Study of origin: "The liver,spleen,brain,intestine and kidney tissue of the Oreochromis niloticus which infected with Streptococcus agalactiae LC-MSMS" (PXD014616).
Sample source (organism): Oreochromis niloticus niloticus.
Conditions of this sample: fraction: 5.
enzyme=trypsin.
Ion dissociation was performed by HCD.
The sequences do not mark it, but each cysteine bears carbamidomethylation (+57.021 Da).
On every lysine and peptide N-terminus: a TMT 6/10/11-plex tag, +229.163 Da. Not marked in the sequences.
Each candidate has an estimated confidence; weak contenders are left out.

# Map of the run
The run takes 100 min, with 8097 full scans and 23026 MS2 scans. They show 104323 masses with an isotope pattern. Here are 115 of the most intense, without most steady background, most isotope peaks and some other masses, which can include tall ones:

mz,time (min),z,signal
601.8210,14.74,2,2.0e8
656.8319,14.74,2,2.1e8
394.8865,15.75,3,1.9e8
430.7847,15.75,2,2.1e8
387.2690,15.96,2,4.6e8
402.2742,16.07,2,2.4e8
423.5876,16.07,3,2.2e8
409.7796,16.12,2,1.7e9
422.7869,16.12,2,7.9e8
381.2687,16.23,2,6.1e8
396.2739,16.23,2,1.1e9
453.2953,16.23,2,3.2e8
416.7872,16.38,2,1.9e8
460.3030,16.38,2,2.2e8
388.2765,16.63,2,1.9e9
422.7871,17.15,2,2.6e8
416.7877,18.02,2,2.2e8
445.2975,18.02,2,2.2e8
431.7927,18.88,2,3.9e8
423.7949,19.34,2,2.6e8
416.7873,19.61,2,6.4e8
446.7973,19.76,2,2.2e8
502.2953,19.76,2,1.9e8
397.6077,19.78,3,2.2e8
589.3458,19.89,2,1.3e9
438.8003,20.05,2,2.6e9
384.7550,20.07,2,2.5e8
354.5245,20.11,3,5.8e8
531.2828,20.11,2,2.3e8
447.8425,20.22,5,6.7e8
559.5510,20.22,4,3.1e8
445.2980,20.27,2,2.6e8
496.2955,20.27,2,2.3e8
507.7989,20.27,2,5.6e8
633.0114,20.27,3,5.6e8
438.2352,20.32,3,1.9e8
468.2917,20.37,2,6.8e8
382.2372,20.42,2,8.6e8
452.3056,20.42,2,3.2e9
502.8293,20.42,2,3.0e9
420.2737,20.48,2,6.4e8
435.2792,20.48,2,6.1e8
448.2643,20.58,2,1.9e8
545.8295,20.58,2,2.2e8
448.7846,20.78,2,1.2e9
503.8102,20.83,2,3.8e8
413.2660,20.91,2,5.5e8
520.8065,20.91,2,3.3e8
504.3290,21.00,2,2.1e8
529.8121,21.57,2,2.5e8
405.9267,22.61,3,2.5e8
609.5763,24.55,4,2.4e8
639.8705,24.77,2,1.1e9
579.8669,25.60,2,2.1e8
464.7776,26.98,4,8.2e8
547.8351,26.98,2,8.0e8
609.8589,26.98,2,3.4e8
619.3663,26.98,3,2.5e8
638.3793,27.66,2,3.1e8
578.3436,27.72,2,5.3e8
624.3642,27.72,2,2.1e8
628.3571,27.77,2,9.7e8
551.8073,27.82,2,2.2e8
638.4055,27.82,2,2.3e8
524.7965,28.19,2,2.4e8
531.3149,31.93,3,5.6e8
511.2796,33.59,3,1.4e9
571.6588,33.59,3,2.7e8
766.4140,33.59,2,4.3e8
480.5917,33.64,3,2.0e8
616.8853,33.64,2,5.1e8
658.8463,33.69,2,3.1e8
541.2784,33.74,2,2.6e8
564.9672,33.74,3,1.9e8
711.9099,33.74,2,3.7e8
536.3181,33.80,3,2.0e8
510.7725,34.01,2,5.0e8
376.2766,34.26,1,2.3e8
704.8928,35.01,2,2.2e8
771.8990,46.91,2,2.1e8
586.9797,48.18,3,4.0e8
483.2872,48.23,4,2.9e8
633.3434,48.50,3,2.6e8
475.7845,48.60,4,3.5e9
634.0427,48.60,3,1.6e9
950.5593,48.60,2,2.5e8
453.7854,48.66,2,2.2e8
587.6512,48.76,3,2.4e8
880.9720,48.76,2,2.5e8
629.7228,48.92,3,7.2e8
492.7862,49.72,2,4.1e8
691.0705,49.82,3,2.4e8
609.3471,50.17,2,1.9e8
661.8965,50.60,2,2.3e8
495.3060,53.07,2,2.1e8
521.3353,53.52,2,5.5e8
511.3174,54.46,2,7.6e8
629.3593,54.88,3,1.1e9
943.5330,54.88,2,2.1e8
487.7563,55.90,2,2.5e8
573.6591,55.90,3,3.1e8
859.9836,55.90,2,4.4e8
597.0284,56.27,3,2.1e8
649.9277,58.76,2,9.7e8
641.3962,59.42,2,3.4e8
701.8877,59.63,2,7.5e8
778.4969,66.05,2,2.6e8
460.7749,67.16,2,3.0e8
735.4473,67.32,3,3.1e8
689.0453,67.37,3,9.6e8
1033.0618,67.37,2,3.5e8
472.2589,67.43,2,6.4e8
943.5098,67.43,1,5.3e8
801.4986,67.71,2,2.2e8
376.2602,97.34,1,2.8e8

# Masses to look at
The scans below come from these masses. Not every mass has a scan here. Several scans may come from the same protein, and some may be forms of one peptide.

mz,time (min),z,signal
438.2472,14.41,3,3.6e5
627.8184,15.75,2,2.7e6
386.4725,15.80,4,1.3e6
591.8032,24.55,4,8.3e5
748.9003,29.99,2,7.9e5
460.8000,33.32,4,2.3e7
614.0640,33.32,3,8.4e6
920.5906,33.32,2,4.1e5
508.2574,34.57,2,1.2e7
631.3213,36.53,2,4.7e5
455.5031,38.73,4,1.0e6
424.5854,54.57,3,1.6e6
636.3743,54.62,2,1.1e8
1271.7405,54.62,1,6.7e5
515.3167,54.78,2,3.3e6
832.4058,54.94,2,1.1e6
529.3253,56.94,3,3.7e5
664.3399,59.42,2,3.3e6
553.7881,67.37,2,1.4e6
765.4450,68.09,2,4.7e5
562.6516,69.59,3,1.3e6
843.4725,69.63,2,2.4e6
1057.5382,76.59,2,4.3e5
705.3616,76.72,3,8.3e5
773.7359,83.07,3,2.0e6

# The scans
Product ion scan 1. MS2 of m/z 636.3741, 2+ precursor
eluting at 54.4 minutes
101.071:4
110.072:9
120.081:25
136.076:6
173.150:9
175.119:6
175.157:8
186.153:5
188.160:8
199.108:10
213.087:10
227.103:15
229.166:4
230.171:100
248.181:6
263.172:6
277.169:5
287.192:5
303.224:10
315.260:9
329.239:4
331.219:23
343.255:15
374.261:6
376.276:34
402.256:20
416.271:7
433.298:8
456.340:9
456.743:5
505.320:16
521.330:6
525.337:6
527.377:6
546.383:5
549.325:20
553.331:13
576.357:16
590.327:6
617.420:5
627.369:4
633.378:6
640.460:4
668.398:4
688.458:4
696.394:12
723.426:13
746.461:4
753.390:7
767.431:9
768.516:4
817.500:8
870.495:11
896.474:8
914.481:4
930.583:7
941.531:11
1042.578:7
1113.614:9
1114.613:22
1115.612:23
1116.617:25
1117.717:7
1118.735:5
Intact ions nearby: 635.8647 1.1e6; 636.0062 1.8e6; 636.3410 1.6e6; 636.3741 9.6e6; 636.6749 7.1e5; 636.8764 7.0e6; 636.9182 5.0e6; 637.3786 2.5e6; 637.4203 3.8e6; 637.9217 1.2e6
Fragment ions: 376.276 [y1+] | 505.320 [y2+] | 576.357 [y3+] | 723.426 [y4+] | 870.495 [y5+] | 941.531 [y6+] | 331.219 [b1+] | 402.256 [b2+] | 549.325 [b3+] | 696.394 [b4+] | 767.431 [b5+] | 896.474 [b6+] | 303.224 [a1+] | 374.261 [a2+] | 521.330 [a3+] | 668.398 [a4+] | 627.369 [precursor-H2O++] | 120.081 [imm F] | 230.171 [whole tag]
Peptide: TAFFAEK
Chance of being right: 0.99
Source protein: Annexin (ANXA1, A0A669D2R2)
Probable second peptide in the scan: IIALQEK, charge 2, m/z 636.92; its peaks: 456.340 [b2+] | 527.377 [b3+] | 633.378 [y3+] | 640.460 [b4+] | 746.461 [y4+] | 768.516 [b5+] | 817.500 [y5+] | 930.583 [y6+]

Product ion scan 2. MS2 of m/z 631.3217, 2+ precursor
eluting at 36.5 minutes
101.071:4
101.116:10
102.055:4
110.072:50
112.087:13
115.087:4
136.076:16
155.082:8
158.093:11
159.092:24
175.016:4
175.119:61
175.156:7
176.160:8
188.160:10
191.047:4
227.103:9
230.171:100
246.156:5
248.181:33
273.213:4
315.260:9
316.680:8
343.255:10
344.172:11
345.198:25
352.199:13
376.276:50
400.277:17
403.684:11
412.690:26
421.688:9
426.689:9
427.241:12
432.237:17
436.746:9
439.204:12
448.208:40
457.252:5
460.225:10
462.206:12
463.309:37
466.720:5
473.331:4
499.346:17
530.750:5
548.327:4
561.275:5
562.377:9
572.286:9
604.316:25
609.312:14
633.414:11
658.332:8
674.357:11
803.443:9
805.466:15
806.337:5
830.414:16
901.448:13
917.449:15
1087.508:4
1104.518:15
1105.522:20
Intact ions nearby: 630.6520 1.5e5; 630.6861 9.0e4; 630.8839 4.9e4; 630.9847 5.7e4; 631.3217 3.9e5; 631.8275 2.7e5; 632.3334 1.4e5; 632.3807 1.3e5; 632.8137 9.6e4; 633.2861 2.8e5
Fragment ions: 175.119 [y1+] | 432.237 [y3+] | 561.275 [y4+] | 658.332 [y5+] | 917.449 [y8+] | 345.198 [b1+] | 604.316 [b4+] | 830.414 [b6+] | 901.448 [b7+] | 158.093 [y1-NH3+] | 344.172 [y2-NH3+] | 102.055 [imm E] | 112.087 [imm R-NH3] | 159.092 [imm W] | 230.171 [whole tag]
Peptide: DTGTPEAWR
Chance of being right: 0.85
Runners-up: something unlisted 0.15
Source protein: AT-rich interactive domain 1B (ARID1B, I3KRB4)

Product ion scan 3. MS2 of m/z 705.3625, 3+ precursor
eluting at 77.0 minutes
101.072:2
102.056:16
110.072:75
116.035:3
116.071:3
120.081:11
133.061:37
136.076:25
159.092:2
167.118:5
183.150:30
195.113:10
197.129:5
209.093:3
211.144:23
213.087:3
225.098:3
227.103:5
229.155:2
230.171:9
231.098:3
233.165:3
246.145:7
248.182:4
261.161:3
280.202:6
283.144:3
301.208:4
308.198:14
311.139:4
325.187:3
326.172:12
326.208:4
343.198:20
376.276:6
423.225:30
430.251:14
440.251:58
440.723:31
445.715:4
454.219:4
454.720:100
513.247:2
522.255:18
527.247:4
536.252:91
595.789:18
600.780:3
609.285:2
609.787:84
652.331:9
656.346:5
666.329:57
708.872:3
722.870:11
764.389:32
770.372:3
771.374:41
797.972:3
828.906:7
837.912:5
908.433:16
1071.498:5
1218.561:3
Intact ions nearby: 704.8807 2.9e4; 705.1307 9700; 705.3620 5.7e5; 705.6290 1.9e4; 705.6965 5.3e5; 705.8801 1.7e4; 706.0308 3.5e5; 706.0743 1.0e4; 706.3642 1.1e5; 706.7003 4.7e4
Fragment ions: 133.061 [y1+] | 246.145 [y2+] | 343.198 [y3+] | 440.251 [y4+] | 301.208 [b1+] | 430.251 [b2+] | 656.346 [b4+] | 771.374 [b5+] | 908.433 [b6+] | 454.720 [b6++] | 1071.498 [b7+] | 536.252 [b7++] | 1218.561 [b8+] | 609.787 [b8++] | 666.329 [b9++] | 722.870 [b10++] | 837.912 [b12++] | 116.035 [y1-NH3+] | 325.187 [y3-H2O+] | 326.172 [y3-NH3+] | 423.225 [y4-NH3+] | 652.331 [y6-H2O+] | 445.715 [b6-H2O++] | 527.247 [b7-H2O++] | 600.780 [b8-H2O++] | 764.389 [b11-H2O++] | 828.906 [b12-H2O++] | 167.118 [int. PP-CO] | 183.150 [int. PL-CO] | 195.113 [int. PP] | 209.093 [int. EP-H2O] | 211.144 [int. PL] | 213.087 [int. TE-H2O] | 227.103 [int. EP] | 231.098 [int. TE] | 233.165 [int. FL-CO] | 261.161 [int. FL] | 283.144 [int. YF-CO] | 308.198 [int. PPL] | 311.139 [int. YF] | 102.056 [imm E] | 110.072 [imm H] | 120.081 [imm F] | 136.076 [imm Y] | 230.171 [whole tag]
Peptide: AEPEDHYFLLTEPPLN
Chance of being right: 0.99
Source protein: Actin related protein 3 (LOC100711948, A0A669DH91)

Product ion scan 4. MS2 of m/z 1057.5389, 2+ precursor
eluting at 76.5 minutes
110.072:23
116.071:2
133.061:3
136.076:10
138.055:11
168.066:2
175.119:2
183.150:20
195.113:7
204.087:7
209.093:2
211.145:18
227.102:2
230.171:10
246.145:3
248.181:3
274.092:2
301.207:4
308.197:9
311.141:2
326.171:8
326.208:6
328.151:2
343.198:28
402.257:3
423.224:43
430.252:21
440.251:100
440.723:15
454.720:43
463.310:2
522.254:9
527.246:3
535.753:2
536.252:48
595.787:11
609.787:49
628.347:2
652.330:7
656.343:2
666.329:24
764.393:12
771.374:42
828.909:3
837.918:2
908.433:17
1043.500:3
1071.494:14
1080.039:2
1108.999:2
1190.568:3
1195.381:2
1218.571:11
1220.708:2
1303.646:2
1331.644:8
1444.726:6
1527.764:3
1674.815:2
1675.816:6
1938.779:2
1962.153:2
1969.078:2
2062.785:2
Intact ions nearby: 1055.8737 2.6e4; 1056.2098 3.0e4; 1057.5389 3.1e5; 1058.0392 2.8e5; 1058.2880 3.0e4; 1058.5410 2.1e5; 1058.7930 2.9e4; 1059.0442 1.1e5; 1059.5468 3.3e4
The same neutral mass as scan 3, in a different charge state and at about the same time. The peaks in common include that scan's b8+, b8++, b9++, b12++, y1+, y2+, y3+ and y4+.
Fragment ions: 133.061 [y1+] | 246.145 [y2+] | 343.198 [y3+] | 440.251 [y4+] | 301.207 [b1+] | 430.252 [b2+] | 656.343 [b4+] | 771.374 [b5+] | 908.433 [b6+] | 1071.494 [b7+] | 1218.571 [b8+] | 609.787 [b8++] | 1331.644 [b9+] | 666.329 [b9++] | 1444.726 [b10+] | 1674.815 [b12+] | 837.918 [b12++] | 326.171 [y3-NH3+] | 423.224 [y4-NH3+] | 652.330 [y6-H2O+] | 1527.764 [b11-H2O+] | 764.393 [b11-H2O++] | 828.909 [b12-H2O++] | 402.257 [a2+] | 1043.500 [a7+] | 1190.568 [a8+] | 1303.646 [a9+] | 183.150 [int. PL-CO] | 195.113 [int. PP] | 209.093 [int. EP-H2O] | 211.145 [int. PL] | 227.102 [int. EP] | 308.197 [int. PPL] | 311.141 [int. YF] | 328.151 [int. TEP] | 110.072 [imm H] | 136.076 [imm Y] | 230.171 [whole tag]
Peptide: AEPEDHYFLLTEPPLN
Chance of being right: 0.99
Source protein: Actin related protein 3 (LOC100711948, A0A669DH91)

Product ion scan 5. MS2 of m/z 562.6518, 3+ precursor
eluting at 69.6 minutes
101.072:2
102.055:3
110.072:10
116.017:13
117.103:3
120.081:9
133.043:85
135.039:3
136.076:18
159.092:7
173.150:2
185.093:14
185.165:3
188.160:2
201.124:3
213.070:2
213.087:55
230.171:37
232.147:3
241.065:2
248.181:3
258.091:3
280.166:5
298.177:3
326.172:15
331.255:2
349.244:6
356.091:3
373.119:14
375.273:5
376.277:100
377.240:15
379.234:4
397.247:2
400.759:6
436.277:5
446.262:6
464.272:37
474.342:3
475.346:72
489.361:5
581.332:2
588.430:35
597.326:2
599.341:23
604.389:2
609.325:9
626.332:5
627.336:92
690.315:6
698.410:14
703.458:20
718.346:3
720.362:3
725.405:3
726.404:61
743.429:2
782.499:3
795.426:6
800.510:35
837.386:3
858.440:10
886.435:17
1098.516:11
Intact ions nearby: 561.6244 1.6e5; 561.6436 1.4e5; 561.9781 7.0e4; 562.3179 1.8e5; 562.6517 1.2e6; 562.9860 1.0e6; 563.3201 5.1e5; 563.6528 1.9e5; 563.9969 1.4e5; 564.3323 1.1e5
Fragment ions: 376.277 [y1+] | 475.346 [y2+] | 588.430 [y3+] | 703.458 [y4+] | 800.510 [y5+] | 400.759 [y5++] | 377.240 [b1+] | 464.272 [b2+] | 627.336 [b3+] | 726.404 [b4+] | 886.435 [b5+] | 1098.516 [b7+] | 782.499 [y5-H2O+] | 446.262 [b2-H2O+] | 609.325 [b3-H2O+] | 349.244 [a1+] | 436.277 [a2+] | 599.341 [a3+] | 698.410 [a4+] | 858.440 [a5+] | 185.093 [int. PD-CO] | 213.087 [int. PD] | 258.091 [int. CP] | 326.172 [int. PDL] | 373.119 [int. CPD] | 120.081 [imm F] | 133.043 [imm C(cam)] | 136.076 [imm Y] | 230.171 [whole tag]
Peptide: FSYVCPDLVK
Chance of being right: 0.99
Source protein: Actin related protein 3 (LOC100711948, A0A669DH91)

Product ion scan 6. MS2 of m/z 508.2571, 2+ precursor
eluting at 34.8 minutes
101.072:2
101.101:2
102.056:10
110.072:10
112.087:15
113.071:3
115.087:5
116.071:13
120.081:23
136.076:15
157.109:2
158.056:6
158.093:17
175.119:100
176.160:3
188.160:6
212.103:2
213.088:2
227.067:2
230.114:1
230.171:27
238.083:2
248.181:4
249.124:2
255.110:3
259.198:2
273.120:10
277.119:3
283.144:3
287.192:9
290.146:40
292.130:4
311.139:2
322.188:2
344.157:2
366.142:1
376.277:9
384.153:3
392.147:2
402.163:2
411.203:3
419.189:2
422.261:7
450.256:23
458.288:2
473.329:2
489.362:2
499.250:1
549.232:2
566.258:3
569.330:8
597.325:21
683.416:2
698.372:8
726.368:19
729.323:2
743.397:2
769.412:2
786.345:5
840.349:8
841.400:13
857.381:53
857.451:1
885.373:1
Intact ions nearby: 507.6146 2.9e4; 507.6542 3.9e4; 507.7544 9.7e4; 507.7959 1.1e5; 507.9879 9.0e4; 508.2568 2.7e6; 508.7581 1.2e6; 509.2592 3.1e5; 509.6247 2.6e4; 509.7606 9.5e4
Fragment ions: no assignments
Peptide: unassigned

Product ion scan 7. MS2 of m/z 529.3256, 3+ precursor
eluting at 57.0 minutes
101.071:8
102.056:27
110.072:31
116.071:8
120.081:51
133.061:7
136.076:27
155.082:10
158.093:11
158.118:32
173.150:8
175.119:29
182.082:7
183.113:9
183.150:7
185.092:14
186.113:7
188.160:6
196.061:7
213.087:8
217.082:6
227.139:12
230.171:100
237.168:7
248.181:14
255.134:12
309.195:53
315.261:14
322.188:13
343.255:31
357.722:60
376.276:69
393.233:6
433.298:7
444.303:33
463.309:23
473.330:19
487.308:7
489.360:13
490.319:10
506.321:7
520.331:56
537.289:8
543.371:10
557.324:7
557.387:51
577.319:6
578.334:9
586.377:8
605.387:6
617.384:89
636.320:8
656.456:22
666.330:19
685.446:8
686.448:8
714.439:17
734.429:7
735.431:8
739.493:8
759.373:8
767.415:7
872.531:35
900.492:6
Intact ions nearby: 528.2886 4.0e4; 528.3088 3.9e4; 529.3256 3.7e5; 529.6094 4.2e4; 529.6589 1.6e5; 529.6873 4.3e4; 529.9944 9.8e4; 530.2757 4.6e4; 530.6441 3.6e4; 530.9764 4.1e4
Fragment ions: 376.276 [y1+] | 463.309 [y2+] | 520.331 [y3+] | 617.384 [y4+] | 309.195 [y4++] | 714.439 [y5+] | 357.722 [y5++] | 343.255 [b1+] | 444.303 [b2+] | 557.387 [b3+] | 656.456 [b4+] | 872.531 [b6+] | 739.493 [b5-H2O+] | 315.261 [a1+] | 155.082 [int. PG] | 185.092 [int. DP-CO] | 213.087 [int. DP] | 217.082 [int. TD] | 230.171 [whole tag]
Peptide: LTLVTDPPGSK
Chance of being right: 0.99
Source protein: Vacuolar protein sorting-associated protein 11 homolog (VPS11, I3JAW4)

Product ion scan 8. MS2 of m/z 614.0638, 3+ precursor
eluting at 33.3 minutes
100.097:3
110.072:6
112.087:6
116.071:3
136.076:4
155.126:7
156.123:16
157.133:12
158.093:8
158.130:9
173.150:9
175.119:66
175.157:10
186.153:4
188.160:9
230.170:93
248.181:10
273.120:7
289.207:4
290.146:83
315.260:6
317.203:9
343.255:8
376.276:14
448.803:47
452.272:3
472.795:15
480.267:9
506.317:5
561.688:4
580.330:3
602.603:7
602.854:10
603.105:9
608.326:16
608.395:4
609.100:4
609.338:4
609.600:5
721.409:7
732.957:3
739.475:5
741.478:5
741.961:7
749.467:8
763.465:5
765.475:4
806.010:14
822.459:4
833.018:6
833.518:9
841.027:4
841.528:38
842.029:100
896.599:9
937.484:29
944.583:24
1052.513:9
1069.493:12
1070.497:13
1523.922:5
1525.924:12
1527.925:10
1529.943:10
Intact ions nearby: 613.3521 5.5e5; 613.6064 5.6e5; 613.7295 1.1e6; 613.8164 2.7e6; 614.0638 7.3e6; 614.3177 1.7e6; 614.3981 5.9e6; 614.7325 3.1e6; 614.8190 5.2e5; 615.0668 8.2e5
Fragment ions: 376.276 [y1+] | 896.599 [y3+] | 448.803 [y3++] | 506.317 [y4++] | 749.467 [y6++] | 343.255 [b1+] | 944.583 [b4+] | 472.795 [b4++] | 732.957 [b6++] | 315.260 [a1+] | 136.076 [imm Y] | 230.170 [whole tag]
Peptide: IKEDYKK
Chance of being right: 0.95
Source protein: Annexin (ANXA1, A0A669D2R2)

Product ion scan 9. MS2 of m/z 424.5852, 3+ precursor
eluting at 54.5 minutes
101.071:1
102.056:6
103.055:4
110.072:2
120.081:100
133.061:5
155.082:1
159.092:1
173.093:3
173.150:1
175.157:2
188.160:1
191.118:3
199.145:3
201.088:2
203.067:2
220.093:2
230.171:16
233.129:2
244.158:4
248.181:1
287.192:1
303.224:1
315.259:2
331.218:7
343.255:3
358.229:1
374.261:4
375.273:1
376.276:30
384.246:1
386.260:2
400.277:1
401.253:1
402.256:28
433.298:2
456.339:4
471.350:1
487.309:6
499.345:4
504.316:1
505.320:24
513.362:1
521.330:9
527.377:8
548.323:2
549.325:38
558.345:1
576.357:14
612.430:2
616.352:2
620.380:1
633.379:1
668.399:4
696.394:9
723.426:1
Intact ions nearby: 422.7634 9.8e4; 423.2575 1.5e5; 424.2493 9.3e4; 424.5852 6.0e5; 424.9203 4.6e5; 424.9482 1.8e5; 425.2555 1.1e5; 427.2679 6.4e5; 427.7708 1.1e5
The same neutral mass as scan 1, in a different charge state and at about the same time. The peaks in common include that scan's b1+, b2+, b3+, b4+, y1+, y2+, y3+ and y4+.
Fragment ions: 376.276 [y1+] | 505.320 [y2+] | 576.357 [y3+] | 723.426 [y4+] | 331.218 [b1+] | 402.256 [b2+] | 549.325 [b3+] | 696.394 [b4+] | 487.309 [y2-H2O+] | 244.158 [y2-H2O++] | 558.345 [y3-H2O+] | 384.246 [b2-H2O+] | 303.224 [a1+] | 374.261 [a2+] | 521.330 [a3+] | 668.399 [a4+] | 173.093 [int. AE-CO] | 201.088 [int. AE] | 102.056 [imm E] | 120.081 [imm F] | 230.171 [whole tag]
Peptide: TAFFAEK
Chance of being right: 0.98
Source protein: Annexin (ANXA1, A0A669D2R2)

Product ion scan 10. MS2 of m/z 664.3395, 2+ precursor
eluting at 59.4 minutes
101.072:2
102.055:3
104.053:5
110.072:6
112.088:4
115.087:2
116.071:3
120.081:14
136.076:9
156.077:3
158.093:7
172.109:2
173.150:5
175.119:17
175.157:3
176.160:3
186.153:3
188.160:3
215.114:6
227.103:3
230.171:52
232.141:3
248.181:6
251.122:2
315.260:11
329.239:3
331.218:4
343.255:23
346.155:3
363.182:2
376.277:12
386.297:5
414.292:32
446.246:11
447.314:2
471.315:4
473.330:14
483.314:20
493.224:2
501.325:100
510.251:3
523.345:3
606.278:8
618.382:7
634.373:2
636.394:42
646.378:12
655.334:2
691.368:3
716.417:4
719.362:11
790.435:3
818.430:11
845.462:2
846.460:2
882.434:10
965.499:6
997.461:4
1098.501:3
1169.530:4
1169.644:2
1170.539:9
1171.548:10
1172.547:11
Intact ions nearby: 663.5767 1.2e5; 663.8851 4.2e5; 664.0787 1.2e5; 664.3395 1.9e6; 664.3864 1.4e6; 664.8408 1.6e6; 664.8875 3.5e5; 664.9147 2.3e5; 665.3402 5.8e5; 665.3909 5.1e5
Fragment ions: 175.119 [y1+] | 232.141 [y2+] | 363.182 [y3+] | 510.251 [y4+] | 882.434 [y7+] | 997.461 [y8+] | 331.218 [b1+] | 446.246 [b2+] | 606.278 [b3+] | 719.362 [b4+] | 818.430 [b5+] | 965.499 [b6+] | 158.093 [y1-NH3+] | 215.114 [y2-NH3+] | 346.155 [y3-NH3+] | 493.224 [y4-NH3+] | 691.368 [a4+] | 790.435 [a5+] | 655.334 [precursor-H2O++] | 104.053 [imm M] | 112.088 [imm R-NH3] | 120.081 [imm F] | 230.171 [whole tag]
Peptide: TDCLVFMGR
Chance of being right: 0.99
Source protein: Serpin peptidase inhibitor, clade D (heparin cofactor), member 1 (SERPIND1, I3KA95)

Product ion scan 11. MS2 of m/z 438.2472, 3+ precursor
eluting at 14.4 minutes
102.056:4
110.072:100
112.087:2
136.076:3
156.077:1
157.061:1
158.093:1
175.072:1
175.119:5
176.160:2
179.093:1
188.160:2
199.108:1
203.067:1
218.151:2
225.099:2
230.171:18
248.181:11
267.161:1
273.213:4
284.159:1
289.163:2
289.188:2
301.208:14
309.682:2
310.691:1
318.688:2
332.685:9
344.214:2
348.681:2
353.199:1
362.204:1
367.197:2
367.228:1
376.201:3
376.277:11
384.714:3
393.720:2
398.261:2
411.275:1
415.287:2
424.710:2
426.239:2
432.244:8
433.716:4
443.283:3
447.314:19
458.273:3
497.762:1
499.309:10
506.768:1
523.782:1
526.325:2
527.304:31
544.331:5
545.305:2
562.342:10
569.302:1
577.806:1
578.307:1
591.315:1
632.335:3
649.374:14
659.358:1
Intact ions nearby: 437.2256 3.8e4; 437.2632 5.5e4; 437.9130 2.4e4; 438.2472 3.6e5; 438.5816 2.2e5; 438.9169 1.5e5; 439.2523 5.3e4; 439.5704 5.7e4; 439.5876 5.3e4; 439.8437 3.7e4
Fragment ions: 376.277 [y1+] | 447.314 [y2+] | 562.342 [y3+] | 649.374 [y4+] | 393.720 [y5++] | 506.768 [y7++] | 301.208 [b1+] | 398.261 [b2+] | 527.304 [b3+] | 332.685 [b4++] | 376.201 [b5++] | 433.716 [b6++] | 544.331 [y3-H2O+] | 384.714 [y5-H2O++] | 497.762 [y7-H2O++] | 367.197 [b5-H2O++] | 424.710 [b6-H2O++] | 273.213 [a1+] | 499.309 [a3+] | 432.244 [precursor-H2O+++] | 175.072 [int. SD-CO] | 203.067 [int. SD] | 225.099 [int. HS] | 102.056 [imm E] | 110.072 [imm H] | 230.171 [whole tag]
Peptide: APEHSDAK
Chance of being right: 0.99
Source protein: CaM kinase-like vesicle-associated protein (CAMKV, A0A669DDJ0)

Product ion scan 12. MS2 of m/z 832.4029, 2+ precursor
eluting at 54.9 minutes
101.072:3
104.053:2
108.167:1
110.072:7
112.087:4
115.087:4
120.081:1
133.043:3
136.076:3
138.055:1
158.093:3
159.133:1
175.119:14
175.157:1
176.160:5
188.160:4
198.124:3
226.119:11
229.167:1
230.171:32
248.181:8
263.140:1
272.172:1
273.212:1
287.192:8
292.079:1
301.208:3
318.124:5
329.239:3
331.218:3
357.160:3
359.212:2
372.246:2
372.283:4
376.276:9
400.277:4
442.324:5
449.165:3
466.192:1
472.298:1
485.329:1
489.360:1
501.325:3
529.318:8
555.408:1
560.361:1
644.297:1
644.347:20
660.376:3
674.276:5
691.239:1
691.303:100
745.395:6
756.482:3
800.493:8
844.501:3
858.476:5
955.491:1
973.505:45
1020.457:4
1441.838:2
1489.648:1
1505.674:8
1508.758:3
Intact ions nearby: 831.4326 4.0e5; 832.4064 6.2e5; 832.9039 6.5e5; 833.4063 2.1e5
Fragment ions: 175.119 [y1+] | 466.192 [y3+] | 691.303 [y5+] | 1020.457 [y8+] | 287.192 [b1+] | 400.277 [b2+] | 529.318 [b3+] | 644.347 [b4+] | 745.395 [b5+] | 858.476 [b6+] | 973.505 [b7+] | 158.093 [y1-NH3+] | 318.124 [y2-NH3+] | 449.165 [y3-NH3+] | 674.276 [y5-NH3+] | 955.491 [b7-H2O+] | 372.283 [a2+] | 501.325 [a3+] | 198.124 [int. PQ-CO] | 226.119 [int. PQ] | 292.079 [int. MC] | 357.160 [int. PQM] | 101.072 [imm Q] | 104.053 [imm M] | 112.087 [imm R-NH3] | 133.043 [imm C(cam)] | 230.171 [whole tag]
Peptide: GLEDTLDPQMCR
Chance of being right: 0.99
Source protein: Cytochrome P450 2K1 (LOC100698152, A0A669DW27)

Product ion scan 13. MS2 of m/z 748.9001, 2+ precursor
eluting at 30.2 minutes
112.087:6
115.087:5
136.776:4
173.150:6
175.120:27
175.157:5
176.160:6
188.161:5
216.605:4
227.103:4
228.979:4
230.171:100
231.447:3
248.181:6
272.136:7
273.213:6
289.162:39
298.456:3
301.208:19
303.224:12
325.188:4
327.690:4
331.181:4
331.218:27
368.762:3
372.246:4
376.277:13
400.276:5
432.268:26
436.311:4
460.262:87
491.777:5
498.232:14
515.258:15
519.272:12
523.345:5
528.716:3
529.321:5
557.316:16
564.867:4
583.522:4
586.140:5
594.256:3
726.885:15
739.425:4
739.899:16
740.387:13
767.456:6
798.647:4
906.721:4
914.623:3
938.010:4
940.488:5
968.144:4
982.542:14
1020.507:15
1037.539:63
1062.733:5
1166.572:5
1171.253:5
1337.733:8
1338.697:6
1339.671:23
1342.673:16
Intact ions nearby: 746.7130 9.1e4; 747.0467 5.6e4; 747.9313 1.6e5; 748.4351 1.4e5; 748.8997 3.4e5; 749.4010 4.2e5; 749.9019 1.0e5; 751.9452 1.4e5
Fragment ions: 175.120 [y1+] | 289.162 [y2+] | 515.258 [y4+] | 940.488 [y8+] | 1037.539 [y9+] | 519.272 [y9++] | 1166.572 [y10+] | 331.218 [b1+] | 460.262 [b2+] | 557.316 [b3+] | 767.456 [b5+] | 982.542 [b7+] | 272.136 [y2-NH3+] | 498.232 [y4-NH3+] | 1020.507 [y9-NH3+] | 303.224 [a1+] | 432.268 [a2+] | 529.321 [a3+] | 739.899 [precursor-H2O++] | 740.387 [precursor-NH3++] | 227.103 [int. EP] | 325.188 [int. PLN] | 112.087 [imm R-NH3] | 230.171 [whole tag]
Peptide: TEPPLNTPENR
Chance of being right: 0.99
Source protein: Actin related protein 3 (LOC100711948, A0A669DH91)

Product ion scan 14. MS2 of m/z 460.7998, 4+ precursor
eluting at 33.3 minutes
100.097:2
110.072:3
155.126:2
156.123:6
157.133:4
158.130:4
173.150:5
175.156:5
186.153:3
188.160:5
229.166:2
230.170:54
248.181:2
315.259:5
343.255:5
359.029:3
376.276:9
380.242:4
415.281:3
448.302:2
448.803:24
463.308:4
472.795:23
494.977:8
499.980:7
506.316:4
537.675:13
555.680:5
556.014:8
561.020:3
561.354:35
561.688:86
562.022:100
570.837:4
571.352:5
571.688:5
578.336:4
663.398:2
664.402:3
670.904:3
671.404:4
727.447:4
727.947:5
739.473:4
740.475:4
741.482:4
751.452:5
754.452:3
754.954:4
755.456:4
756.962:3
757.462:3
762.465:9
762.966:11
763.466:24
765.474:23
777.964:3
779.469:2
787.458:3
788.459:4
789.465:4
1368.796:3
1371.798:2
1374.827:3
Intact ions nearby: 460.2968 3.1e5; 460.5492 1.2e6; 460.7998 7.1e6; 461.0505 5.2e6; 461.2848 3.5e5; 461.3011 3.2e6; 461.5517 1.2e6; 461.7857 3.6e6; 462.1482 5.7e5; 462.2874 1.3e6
Same neutral mass as scan 8, at another charge and at about the same time. The peaks in common include scan 8's b1+, b4++, y1+, y3++ and y4++.
Fragment ions: 376.276 [y1+] | 448.803 [y3++] | 506.316 [y4++] | 570.837 [y5++] | 499.980 [y6+++] | 343.255 [b1+] | 415.281 [b3++] | 472.795 [b4++] | 315.259 [a1+] | 230.170 [whole tag]
Peptide: IKEDYKK
Chance of being right: 0.90
Source protein: Annexin (ANXA1, A0A669D2R2)

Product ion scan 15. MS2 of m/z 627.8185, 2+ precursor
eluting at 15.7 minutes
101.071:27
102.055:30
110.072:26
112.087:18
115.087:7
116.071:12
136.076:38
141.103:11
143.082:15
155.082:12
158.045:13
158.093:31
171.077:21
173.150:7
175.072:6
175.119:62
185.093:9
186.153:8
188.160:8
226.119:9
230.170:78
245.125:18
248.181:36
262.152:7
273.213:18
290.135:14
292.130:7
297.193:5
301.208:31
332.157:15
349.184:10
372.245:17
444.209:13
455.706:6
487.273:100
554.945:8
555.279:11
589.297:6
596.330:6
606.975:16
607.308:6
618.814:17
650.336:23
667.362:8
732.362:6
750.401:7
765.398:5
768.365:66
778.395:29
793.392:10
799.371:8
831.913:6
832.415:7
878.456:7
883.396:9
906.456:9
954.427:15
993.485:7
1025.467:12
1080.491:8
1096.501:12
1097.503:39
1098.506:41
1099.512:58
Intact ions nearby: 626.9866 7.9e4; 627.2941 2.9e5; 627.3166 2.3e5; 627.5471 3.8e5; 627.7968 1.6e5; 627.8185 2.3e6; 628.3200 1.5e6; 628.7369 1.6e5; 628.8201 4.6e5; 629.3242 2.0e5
Fragment ions: 175.119 [y1+] | 262.152 [y2+] | 349.184 [y3+] | 768.365 [y6+] | 883.396 [y7+] | 954.427 [y8+] | 301.208 [b1+] | 372.245 [b2+] | 487.273 [b3+] | 650.336 [b4+] | 778.395 [b5+] | 906.456 [b6+] | 993.485 [b7+] | 158.093 [y1-NH3+] | 245.125 [y2-NH3+] | 332.157 [y3-NH3+] | 273.213 [a1+] | 750.401 [a5+] | 878.456 [a6+] | 618.814 [precursor-H2O++] | 175.072 [int. SS] | 292.130 [int. YQ] | 101.071 [imm Q] | 112.087 [imm R-NH3] | 136.076 [imm Y] | 230.170 [whole tag]
Peptide: AADYQQSSR
Chance of being right: 0.99
Source protein: Syntaxin-7 (STX7, A0A669B0D8)

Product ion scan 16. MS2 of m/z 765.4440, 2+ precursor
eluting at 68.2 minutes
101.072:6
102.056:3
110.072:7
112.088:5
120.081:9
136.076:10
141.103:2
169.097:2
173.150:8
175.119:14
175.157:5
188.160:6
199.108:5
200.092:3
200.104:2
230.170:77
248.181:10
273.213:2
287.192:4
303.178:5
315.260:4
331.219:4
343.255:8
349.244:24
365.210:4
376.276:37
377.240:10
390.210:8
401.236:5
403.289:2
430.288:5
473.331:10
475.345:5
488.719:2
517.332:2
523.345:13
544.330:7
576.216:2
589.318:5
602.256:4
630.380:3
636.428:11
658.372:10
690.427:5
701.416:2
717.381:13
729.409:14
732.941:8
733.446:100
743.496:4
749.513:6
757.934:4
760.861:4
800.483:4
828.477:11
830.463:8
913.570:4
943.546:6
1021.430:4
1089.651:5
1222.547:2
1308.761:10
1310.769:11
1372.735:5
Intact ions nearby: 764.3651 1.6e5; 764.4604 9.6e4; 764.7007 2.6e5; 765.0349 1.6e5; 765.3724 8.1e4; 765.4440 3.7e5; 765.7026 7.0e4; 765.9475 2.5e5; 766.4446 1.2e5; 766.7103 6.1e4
Fragment ions: 376.276 [y1+] | 523.345 [y2+] | 636.428 [y3+] | 749.513 [y4+] | 377.240 [b1+] | 1089.651 [y7-CH4SO+] | 589.318 [b3-CH4SO+] | 717.381 [b4-CH4SO+] | 830.463 [b5-CH4SO+] | 943.546 [b6-CH4SO+] | 349.244 [a1+] | 733.446 [precursor-CH4SO++] | 101.072 [imm Q] | 102.056 [imm E] | 120.081 [imm F] | 230.170 [whole tag]
Peptide: FM(+15.99)EQIIFK
Chance of being right: 0.99
Source protein: Actin related protein 3 (LOC100711948, A0A669DH91)

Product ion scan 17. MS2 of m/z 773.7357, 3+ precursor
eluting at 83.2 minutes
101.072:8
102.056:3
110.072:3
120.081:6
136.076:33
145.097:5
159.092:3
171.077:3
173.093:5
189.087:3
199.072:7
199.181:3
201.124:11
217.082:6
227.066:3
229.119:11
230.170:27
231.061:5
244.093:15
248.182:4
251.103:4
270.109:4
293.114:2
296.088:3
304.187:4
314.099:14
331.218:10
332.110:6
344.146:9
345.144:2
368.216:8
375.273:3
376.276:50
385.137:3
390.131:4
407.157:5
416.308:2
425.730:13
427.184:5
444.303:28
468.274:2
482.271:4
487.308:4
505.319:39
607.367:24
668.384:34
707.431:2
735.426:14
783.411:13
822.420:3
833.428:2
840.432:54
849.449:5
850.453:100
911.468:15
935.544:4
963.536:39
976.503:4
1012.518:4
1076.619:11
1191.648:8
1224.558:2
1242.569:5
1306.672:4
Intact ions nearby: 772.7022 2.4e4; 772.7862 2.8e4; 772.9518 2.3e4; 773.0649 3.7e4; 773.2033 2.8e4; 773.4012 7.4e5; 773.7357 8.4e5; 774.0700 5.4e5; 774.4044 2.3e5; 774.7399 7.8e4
Fragment ions: 376.276 [y1+] | 505.319 [y2+] | 668.384 [y3+] | 783.411 [y4+] | 840.432 [y5+] | 911.468 [y6+] | 1012.518 [y7+] | 1242.569 [y9+] | 331.218 [b1+] | 444.303 [b2+] | 607.367 [b3+] | 735.426 [b4+] | 850.453 [b5+] | 963.536 [b6+] | 1076.619 [b7+] | 1191.648 [b8+] | 1306.672 [b9+] | 487.308 [y2-H2O+] | 822.420 [y5-H2O+] | 1224.558 [y9-H2O+] | 833.428 [b5-NH3+] | 416.308 [a2+] | 707.431 [a4+] | 935.544 [a6+] | 145.097 [int. TA-CO] | 173.093 [int. TA] | 189.087 [int. DT-CO] | 199.072 [int. DT-H2O] | 201.124 [int. DI-CO] | 217.082 [int. DT] | 229.119 [int. DI] | 231.061 [int. DD] | 244.093 [int. QD] | 293.114 [int. YE] | 314.099 [int. DDT-H2O] | 332.110 [int. DDT] | 344.146 [int. LDD] | 345.144 [int. DTAG] | 407.157 [int. YQD] | 101.072 [imm Q] | 102.056 [imm E] | 136.076 [imm Y] | 230.170 [whole tag]
Peptide: TLYQDILDDTAGDYEK with an M+1 precursor
Chance of being right: 0.99
Source protein: Annexin (ANXA1, A0A669D2R2)

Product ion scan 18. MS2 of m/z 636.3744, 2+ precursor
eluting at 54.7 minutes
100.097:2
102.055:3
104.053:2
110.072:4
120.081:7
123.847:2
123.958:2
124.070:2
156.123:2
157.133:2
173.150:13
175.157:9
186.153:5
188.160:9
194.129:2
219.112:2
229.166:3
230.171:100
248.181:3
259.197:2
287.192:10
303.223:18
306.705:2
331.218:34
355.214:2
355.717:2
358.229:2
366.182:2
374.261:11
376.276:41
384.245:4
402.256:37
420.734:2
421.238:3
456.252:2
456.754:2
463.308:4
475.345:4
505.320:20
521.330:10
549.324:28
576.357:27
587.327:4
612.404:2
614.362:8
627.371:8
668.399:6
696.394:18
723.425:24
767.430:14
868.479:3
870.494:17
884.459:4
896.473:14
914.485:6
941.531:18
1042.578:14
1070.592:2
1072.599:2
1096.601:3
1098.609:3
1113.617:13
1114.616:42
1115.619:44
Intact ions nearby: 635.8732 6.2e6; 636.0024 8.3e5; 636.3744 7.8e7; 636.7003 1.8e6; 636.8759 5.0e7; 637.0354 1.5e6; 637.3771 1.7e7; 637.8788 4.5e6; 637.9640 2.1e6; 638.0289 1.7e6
Same neutral mass as scan 9, in a different charge state and at about the same time. Recurring here: scan 9's b1+, b2+, b3+, b4+, y1+, y2+, y3+ and y4+.
Fragment ions: 376.276 [y1+] | 505.320 [y2+] | 576.357 [y3+] | 723.425 [y4+] | 870.494 [y5+] | 941.531 [y6+] | 331.218 [b1+] | 402.256 [b2+] | 549.324 [b3+] | 696.394 [b4+] | 767.430 [b5+] | 896.473 [b6+] | 384.245 [b2-H2O+] | 303.223 [a1+] | 374.261 [a2+] | 521.330 [a3+] | 668.399 [a4+] | 868.479 [a6+] | 627.371 [precursor-H2O++] | 219.112 [int. AF] | 366.182 [int. AFF] | 102.055 [imm E] | 120.081 [imm F] | 230.171 [whole tag]
Peptide: TAFFAEK
Chance of being right: 0.99
Source protein: Annexin (ANXA1, A0A669D2R2)

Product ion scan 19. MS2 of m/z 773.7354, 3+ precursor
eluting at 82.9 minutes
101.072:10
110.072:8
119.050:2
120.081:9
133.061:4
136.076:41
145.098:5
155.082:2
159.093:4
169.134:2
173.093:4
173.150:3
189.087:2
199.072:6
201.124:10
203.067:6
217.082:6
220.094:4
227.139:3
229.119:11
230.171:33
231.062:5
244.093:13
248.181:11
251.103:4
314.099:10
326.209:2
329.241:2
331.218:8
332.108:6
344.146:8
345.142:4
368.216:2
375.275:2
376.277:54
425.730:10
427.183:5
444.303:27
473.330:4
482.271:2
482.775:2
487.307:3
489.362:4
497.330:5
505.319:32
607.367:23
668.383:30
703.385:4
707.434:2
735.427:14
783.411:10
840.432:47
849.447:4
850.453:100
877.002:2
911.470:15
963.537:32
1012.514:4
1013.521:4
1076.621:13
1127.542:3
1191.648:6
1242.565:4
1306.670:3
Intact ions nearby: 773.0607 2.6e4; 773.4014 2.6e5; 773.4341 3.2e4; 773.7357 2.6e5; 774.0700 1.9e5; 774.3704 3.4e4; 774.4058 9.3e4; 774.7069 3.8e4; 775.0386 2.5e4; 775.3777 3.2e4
Fragment ions: 376.277 [y1+] | 505.319 [y2+] | 668.383 [y3+] | 783.411 [y4+] | 840.432 [y5+] | 911.470 [y6+] | 1012.514 [y7+] | 1127.542 [y8+] | 1242.565 [y9+] | 331.218 [b1+] | 444.303 [b2+] | 607.367 [b3+] | 735.427 [b4+] | 850.453 [b5+] | 963.537 [b6+] | 1076.621 [b7+] | 1191.648 [b8+] | 1306.670 [b9+] | 487.307 [y2-H2O+] | 707.434 [a4+] | 145.098 [int. TA-CO] | 155.082 [int. TA-H2O] | 173.093 [int. TA] | 189.087 [int. DT-CO] | 199.072 [int. DT-H2O] | 201.124 [int. DI-CO] | 203.067 [int. DD-CO] | 217.082 [int. DT] | 229.119 [int. DI] | 231.062 [int. DD] | 244.093 [int. QD] | 314.099 [int. DDT-H2O] | 332.108 [int. DDT] | 344.146 [int. LDD] | 345.142 [int. DTAG] | 101.072 [imm Q] | 136.076 [imm Y] | 230.171 [whole tag] | 1013.521 [y7+ 13C]
Peptide: TLYQDILDDTAGDYEK with an M+1 precursor
Chance of being right: 0.99
Source protein: Annexin (ANXA1, A0A669D2R2)

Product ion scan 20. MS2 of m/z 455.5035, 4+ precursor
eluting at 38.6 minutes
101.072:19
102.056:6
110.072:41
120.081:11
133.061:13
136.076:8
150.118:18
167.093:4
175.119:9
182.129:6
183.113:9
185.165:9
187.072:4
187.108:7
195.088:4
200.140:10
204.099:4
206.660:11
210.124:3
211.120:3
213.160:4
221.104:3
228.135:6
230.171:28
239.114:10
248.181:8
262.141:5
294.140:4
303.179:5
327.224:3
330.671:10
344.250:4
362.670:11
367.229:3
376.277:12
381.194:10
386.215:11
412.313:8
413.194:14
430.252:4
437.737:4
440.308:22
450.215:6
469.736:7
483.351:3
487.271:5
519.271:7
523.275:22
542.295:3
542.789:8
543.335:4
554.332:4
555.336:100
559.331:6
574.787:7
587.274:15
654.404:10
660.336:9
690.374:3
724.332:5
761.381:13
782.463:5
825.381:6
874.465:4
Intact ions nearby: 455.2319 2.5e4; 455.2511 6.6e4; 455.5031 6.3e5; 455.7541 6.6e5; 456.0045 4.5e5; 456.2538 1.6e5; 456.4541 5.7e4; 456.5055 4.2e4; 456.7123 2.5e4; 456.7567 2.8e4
Fragment ions: 175.119 [y1+] | 303.179 [y2+] | 450.215 [y3+] | 587.274 [y4+] | 294.140 [y4++] | 724.332 [y5+] | 362.670 [y5++] | 825.381 [y6+] | 413.194 [y6++] | 469.736 [y7++] | 519.271 [y8++] | 327.224 [b1+] | 440.308 [b2+] | 555.336 [b3+] | 654.404 [b4+] | 782.463 [b5+] | 386.215 [y3-CH4SO+] | 523.275 [y4-CH4SO+] | 262.141 [y4-CH4SO++] | 660.336 [y5-CH4SO+] | 330.671 [y5-CH4SO++] | 761.381 [y6-CH4SO+] | 381.194 [y6-CH4SO++] | 874.465 [y7-CH4SO+] | 437.737 [y7-CH4SO++] | 487.271 [y8-CH4SO++] | 574.787 [y9-NH3++] | 412.313 [a2+] | 185.165 [int. VI-CO] | 200.140 [int. VQ-CO] | 211.120 [int. TH-CO] | 213.160 [int. VI] | 221.104 [int. TH-H2O] | 228.135 [int. VQ] | 239.114 [int. TH] | 101.072 [imm Q] | 110.072 [imm H] | 230.171 [whole tag]
Peptide: PIDVQVITHHM(+15.99)QR
Chance of being right: 0.99
Source protein: Actin related protein 3 (LOC100711948, A0A669DH91)

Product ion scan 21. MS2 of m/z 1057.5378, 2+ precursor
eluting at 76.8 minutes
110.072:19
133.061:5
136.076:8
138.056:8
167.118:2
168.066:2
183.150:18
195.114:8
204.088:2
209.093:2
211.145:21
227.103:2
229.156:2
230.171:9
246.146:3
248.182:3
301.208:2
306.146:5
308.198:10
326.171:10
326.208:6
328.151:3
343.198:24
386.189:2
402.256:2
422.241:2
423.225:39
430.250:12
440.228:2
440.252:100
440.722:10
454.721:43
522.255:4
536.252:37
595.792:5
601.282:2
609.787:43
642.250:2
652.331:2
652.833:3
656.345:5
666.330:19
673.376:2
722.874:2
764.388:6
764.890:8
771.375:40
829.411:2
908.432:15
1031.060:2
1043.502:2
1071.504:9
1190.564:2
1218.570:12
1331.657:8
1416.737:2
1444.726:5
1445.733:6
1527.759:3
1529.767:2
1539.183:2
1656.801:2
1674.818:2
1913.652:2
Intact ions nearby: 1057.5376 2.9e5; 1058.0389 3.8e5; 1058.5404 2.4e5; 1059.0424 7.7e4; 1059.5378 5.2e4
The same precursor as scan 4 and at about the same time. The peaks in common include that scan's b9+, b9++, b10+, b12+, y1+, y2+, y3+ and y4+.
Fragment ions: 133.061 [y1+] | 246.146 [y2+] | 343.198 [y3+] | 440.252 [y4+] | 301.208 [b1+] | 430.250 [b2+] | 656.345 [b4+] | 771.375 [b5+] | 908.432 [b6+] | 1071.504 [b7+] | 1218.570 [b8+] | 609.787 [b8++] | 1331.657 [b9+] | 666.330 [b9++] | 1444.726 [b10+] | 722.874 [b10++] | 1674.818 [b12+] | 326.171 [y3-NH3+] | 422.241 [y4-H2O+] | 423.225 [y4-NH3+] | 652.331 [y6-H2O+] | 1527.759 [b11-H2O+] | 764.388 [b11-H2O++] | 1656.801 [b12-H2O+] | 402.256 [a2+] | 1043.502 [a7+] | 1190.564 [a8+] | 1416.737 [a10+] | 167.118 [int. PP-CO] | 183.150 [int. PL-CO] | 195.114 [int. PP] | 209.093 [int. EP-H2O] | 211.145 [int. PL] | 227.103 [int. EP] | 308.198 [int. PPL] | 328.151 [int. TEP] | 642.250 [int. PEDHY] | 110.072 [imm H] | 136.076 [imm Y] | 230.171 [whole tag] | 764.890 [b11-H2O++ 13C] | 1445.733 [b10+ 13C]
Peptide: AEPEDHYFLLTEPPLN
Chance of being right: 0.99
Source protein: Actin related protein 3 (LOC100711948, A0A669DH91)

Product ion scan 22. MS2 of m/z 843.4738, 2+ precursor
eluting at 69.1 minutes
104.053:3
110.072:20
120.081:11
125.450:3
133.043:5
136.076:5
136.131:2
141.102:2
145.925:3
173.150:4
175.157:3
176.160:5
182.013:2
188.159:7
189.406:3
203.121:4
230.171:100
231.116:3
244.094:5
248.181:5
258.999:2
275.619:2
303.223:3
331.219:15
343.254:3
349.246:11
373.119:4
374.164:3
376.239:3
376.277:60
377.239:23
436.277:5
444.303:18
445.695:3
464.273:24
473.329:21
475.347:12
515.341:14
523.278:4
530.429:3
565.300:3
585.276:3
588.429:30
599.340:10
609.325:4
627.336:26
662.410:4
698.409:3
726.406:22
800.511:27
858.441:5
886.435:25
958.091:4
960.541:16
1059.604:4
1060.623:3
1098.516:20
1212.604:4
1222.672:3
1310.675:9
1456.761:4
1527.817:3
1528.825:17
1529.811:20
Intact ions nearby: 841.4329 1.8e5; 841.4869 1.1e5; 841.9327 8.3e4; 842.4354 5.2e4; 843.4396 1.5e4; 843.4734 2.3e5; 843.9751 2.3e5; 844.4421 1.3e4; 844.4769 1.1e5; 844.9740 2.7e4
Same neutral mass as scan 5, at another charge and at about the same time. The peaks in common include that scan's b3+, b4+, b5+, b7+, y1+, y2+, y3+ and y5+.
Fragment ions: 376.277 [y1+] | 475.347 [y2+] | 588.429 [y3+] | 800.511 [y5+] | 960.541 [y6+] | 1059.604 [y7+] | 1222.672 [y8+] | 377.239 [b1+] | 464.273 [b2+] | 627.336 [b3+] | 726.406 [b4+] | 886.435 [b5+] | 1098.516 [b7+] | 1310.675 [b9+] | 609.325 [b3-H2O+] | 349.246 [a1+] | 436.277 [a2+] | 599.340 [a3+] | 698.409 [a4+] | 858.441 [a5+] | 373.119 [int. CPD] | 120.081 [imm F] | 133.043 [imm C(cam)] | 136.076 [imm Y] | 230.171 [whole tag]
Peptide: FSYVCPDLVK
Chance of being right: 0.99
Source protein: Actin related protein 3 (LOC100711948, A0A669DH91)

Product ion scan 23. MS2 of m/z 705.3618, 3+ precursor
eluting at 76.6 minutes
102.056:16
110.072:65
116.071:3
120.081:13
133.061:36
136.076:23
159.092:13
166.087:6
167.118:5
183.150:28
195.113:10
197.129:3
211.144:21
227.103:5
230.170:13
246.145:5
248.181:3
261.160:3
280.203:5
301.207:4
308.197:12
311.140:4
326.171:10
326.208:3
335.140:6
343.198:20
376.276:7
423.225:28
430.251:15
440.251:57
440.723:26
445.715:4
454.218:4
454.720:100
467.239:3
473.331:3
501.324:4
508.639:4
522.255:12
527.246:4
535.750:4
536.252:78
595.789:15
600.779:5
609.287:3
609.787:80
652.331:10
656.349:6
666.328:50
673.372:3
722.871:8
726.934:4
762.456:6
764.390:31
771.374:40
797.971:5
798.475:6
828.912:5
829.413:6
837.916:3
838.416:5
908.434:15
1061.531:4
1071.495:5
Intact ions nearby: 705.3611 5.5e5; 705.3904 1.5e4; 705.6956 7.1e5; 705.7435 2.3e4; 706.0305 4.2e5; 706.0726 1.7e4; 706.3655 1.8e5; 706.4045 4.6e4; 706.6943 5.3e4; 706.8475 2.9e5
Same neutral mass as scan 4, at another charge and at about the same time. Shared peaks include that scan's b7+, b8++, b9++, b12++, y1+, y2+, y3+ and y4+.
Fragment ions: 133.061 [y1+] | 246.145 [y2+] | 343.198 [y3+] | 440.251 [y4+] | 301.207 [b1+] | 430.251 [b2+] | 656.349 [b4+] | 771.374 [b5+] | 908.434 [b6+] | 454.720 [b6++] | 1071.495 [b7+] | 536.252 [b7++] | 609.787 [b8++] | 666.328 [b9++] | 722.871 [b10++] | 837.916 [b12++] | 326.171 [y3-NH3+] | 423.225 [y4-NH3+] | 652.331 [y6-H2O+] | 445.715 [b6-H2O++] | 527.246 [b7-H2O++] | 600.779 [b8-H2O++] | 764.390 [b11-H2O++] | 828.912 [b12-H2O++] | 167.118 [int. PP-CO] | 183.150 [int. PL-CO] | 195.113 [int. PP] | 211.144 [int. PL] | 227.103 [int. EP] | 261.160 [int. FL] | 308.197 [int. PPL] | 311.140 [int. YF] | 102.056 [imm E] | 110.072 [imm H] | 120.081 [imm F] | 136.076 [imm Y] | 230.170 [whole tag] | 829.413 [b12-H2O++ 13C] | 838.416 [b12++ 13C]
Peptide: AEPEDHYFLLTEPPLN
Chance of being right: 0.99
Source protein: Actin related protein 3 (LOC100711948, A0A669DH91)

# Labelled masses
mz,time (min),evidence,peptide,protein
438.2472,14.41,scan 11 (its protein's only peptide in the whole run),APEHSDAK,CAMKV (rests on one peptide)
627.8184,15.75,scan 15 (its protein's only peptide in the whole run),AADYQQSSR,STX7 (rests on one peptide)
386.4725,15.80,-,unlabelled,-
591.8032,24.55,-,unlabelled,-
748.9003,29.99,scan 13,TEPPLNTPENR,Actin related protein 3 (A0A669DH91)
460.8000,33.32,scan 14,IKEDYKK,ANXA1
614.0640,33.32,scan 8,IKEDYKK,ANXA1
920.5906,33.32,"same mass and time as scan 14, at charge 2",IKEDYKK,ANXA1
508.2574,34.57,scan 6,unlabelled,-
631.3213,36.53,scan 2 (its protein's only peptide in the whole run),DTGTPEAWR,ARID1B (rests on one peptide)
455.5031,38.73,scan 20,PIDVQVITHHM(+15.99)QR,Actin related protein 3 (A0A669DH91)
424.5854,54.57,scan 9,TAFFAEK,ANXA1
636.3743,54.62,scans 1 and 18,TAFFAEK,ANXA1
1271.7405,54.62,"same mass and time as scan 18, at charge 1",TAFFAEK,ANXA1
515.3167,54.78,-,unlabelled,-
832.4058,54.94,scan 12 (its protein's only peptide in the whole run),GLEDTLDPQMCR,Cytochrome P450 2K1 (A0A669DW27) (rests on one peptide)
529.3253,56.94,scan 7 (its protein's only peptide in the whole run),LTLVTDPPGSK,VPS11 (rests on one peptide)
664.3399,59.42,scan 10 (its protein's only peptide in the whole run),TDCLVFMGR,SERPIND1 (rests on one peptide)
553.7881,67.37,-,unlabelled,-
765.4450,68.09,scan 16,FM(+15.99)EQIIFK,Actin related protein 3 (A0A669DH91)
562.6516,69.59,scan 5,FSYVCPDLVK,Actin related protein 3 (A0A669DH91)
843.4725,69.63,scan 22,FSYVCPDLVK,Actin related protein 3 (A0A669DH91)
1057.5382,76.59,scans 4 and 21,AEPEDHYFLLTEPPLN,Actin related protein 3 (A0A669DH91)
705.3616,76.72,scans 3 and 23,AEPEDHYFLLTEPPLN,Actin related protein 3 (A0A669DH91)
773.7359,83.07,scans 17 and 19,TLYQDILDDTAGDYEK with an M+1 precursor,ANXA1

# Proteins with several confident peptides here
- Scans 1, 8, 9, 14, 17, 18 and 19: 3 peptides of Annexin (ANXA1, A0A669D2R2). These scans cover residues 290-296, 326-332 and 337-352 of its 362 residues.
- Scans 3, 4, 5, 13, 16, 20, 21, 22 and 23: 5 peptides of Actin related protein 3 (LOC100711948, A0A669DH91). These scans cover residues 92-99, 103-123, 242-251 and 373-385 of its 429 residues.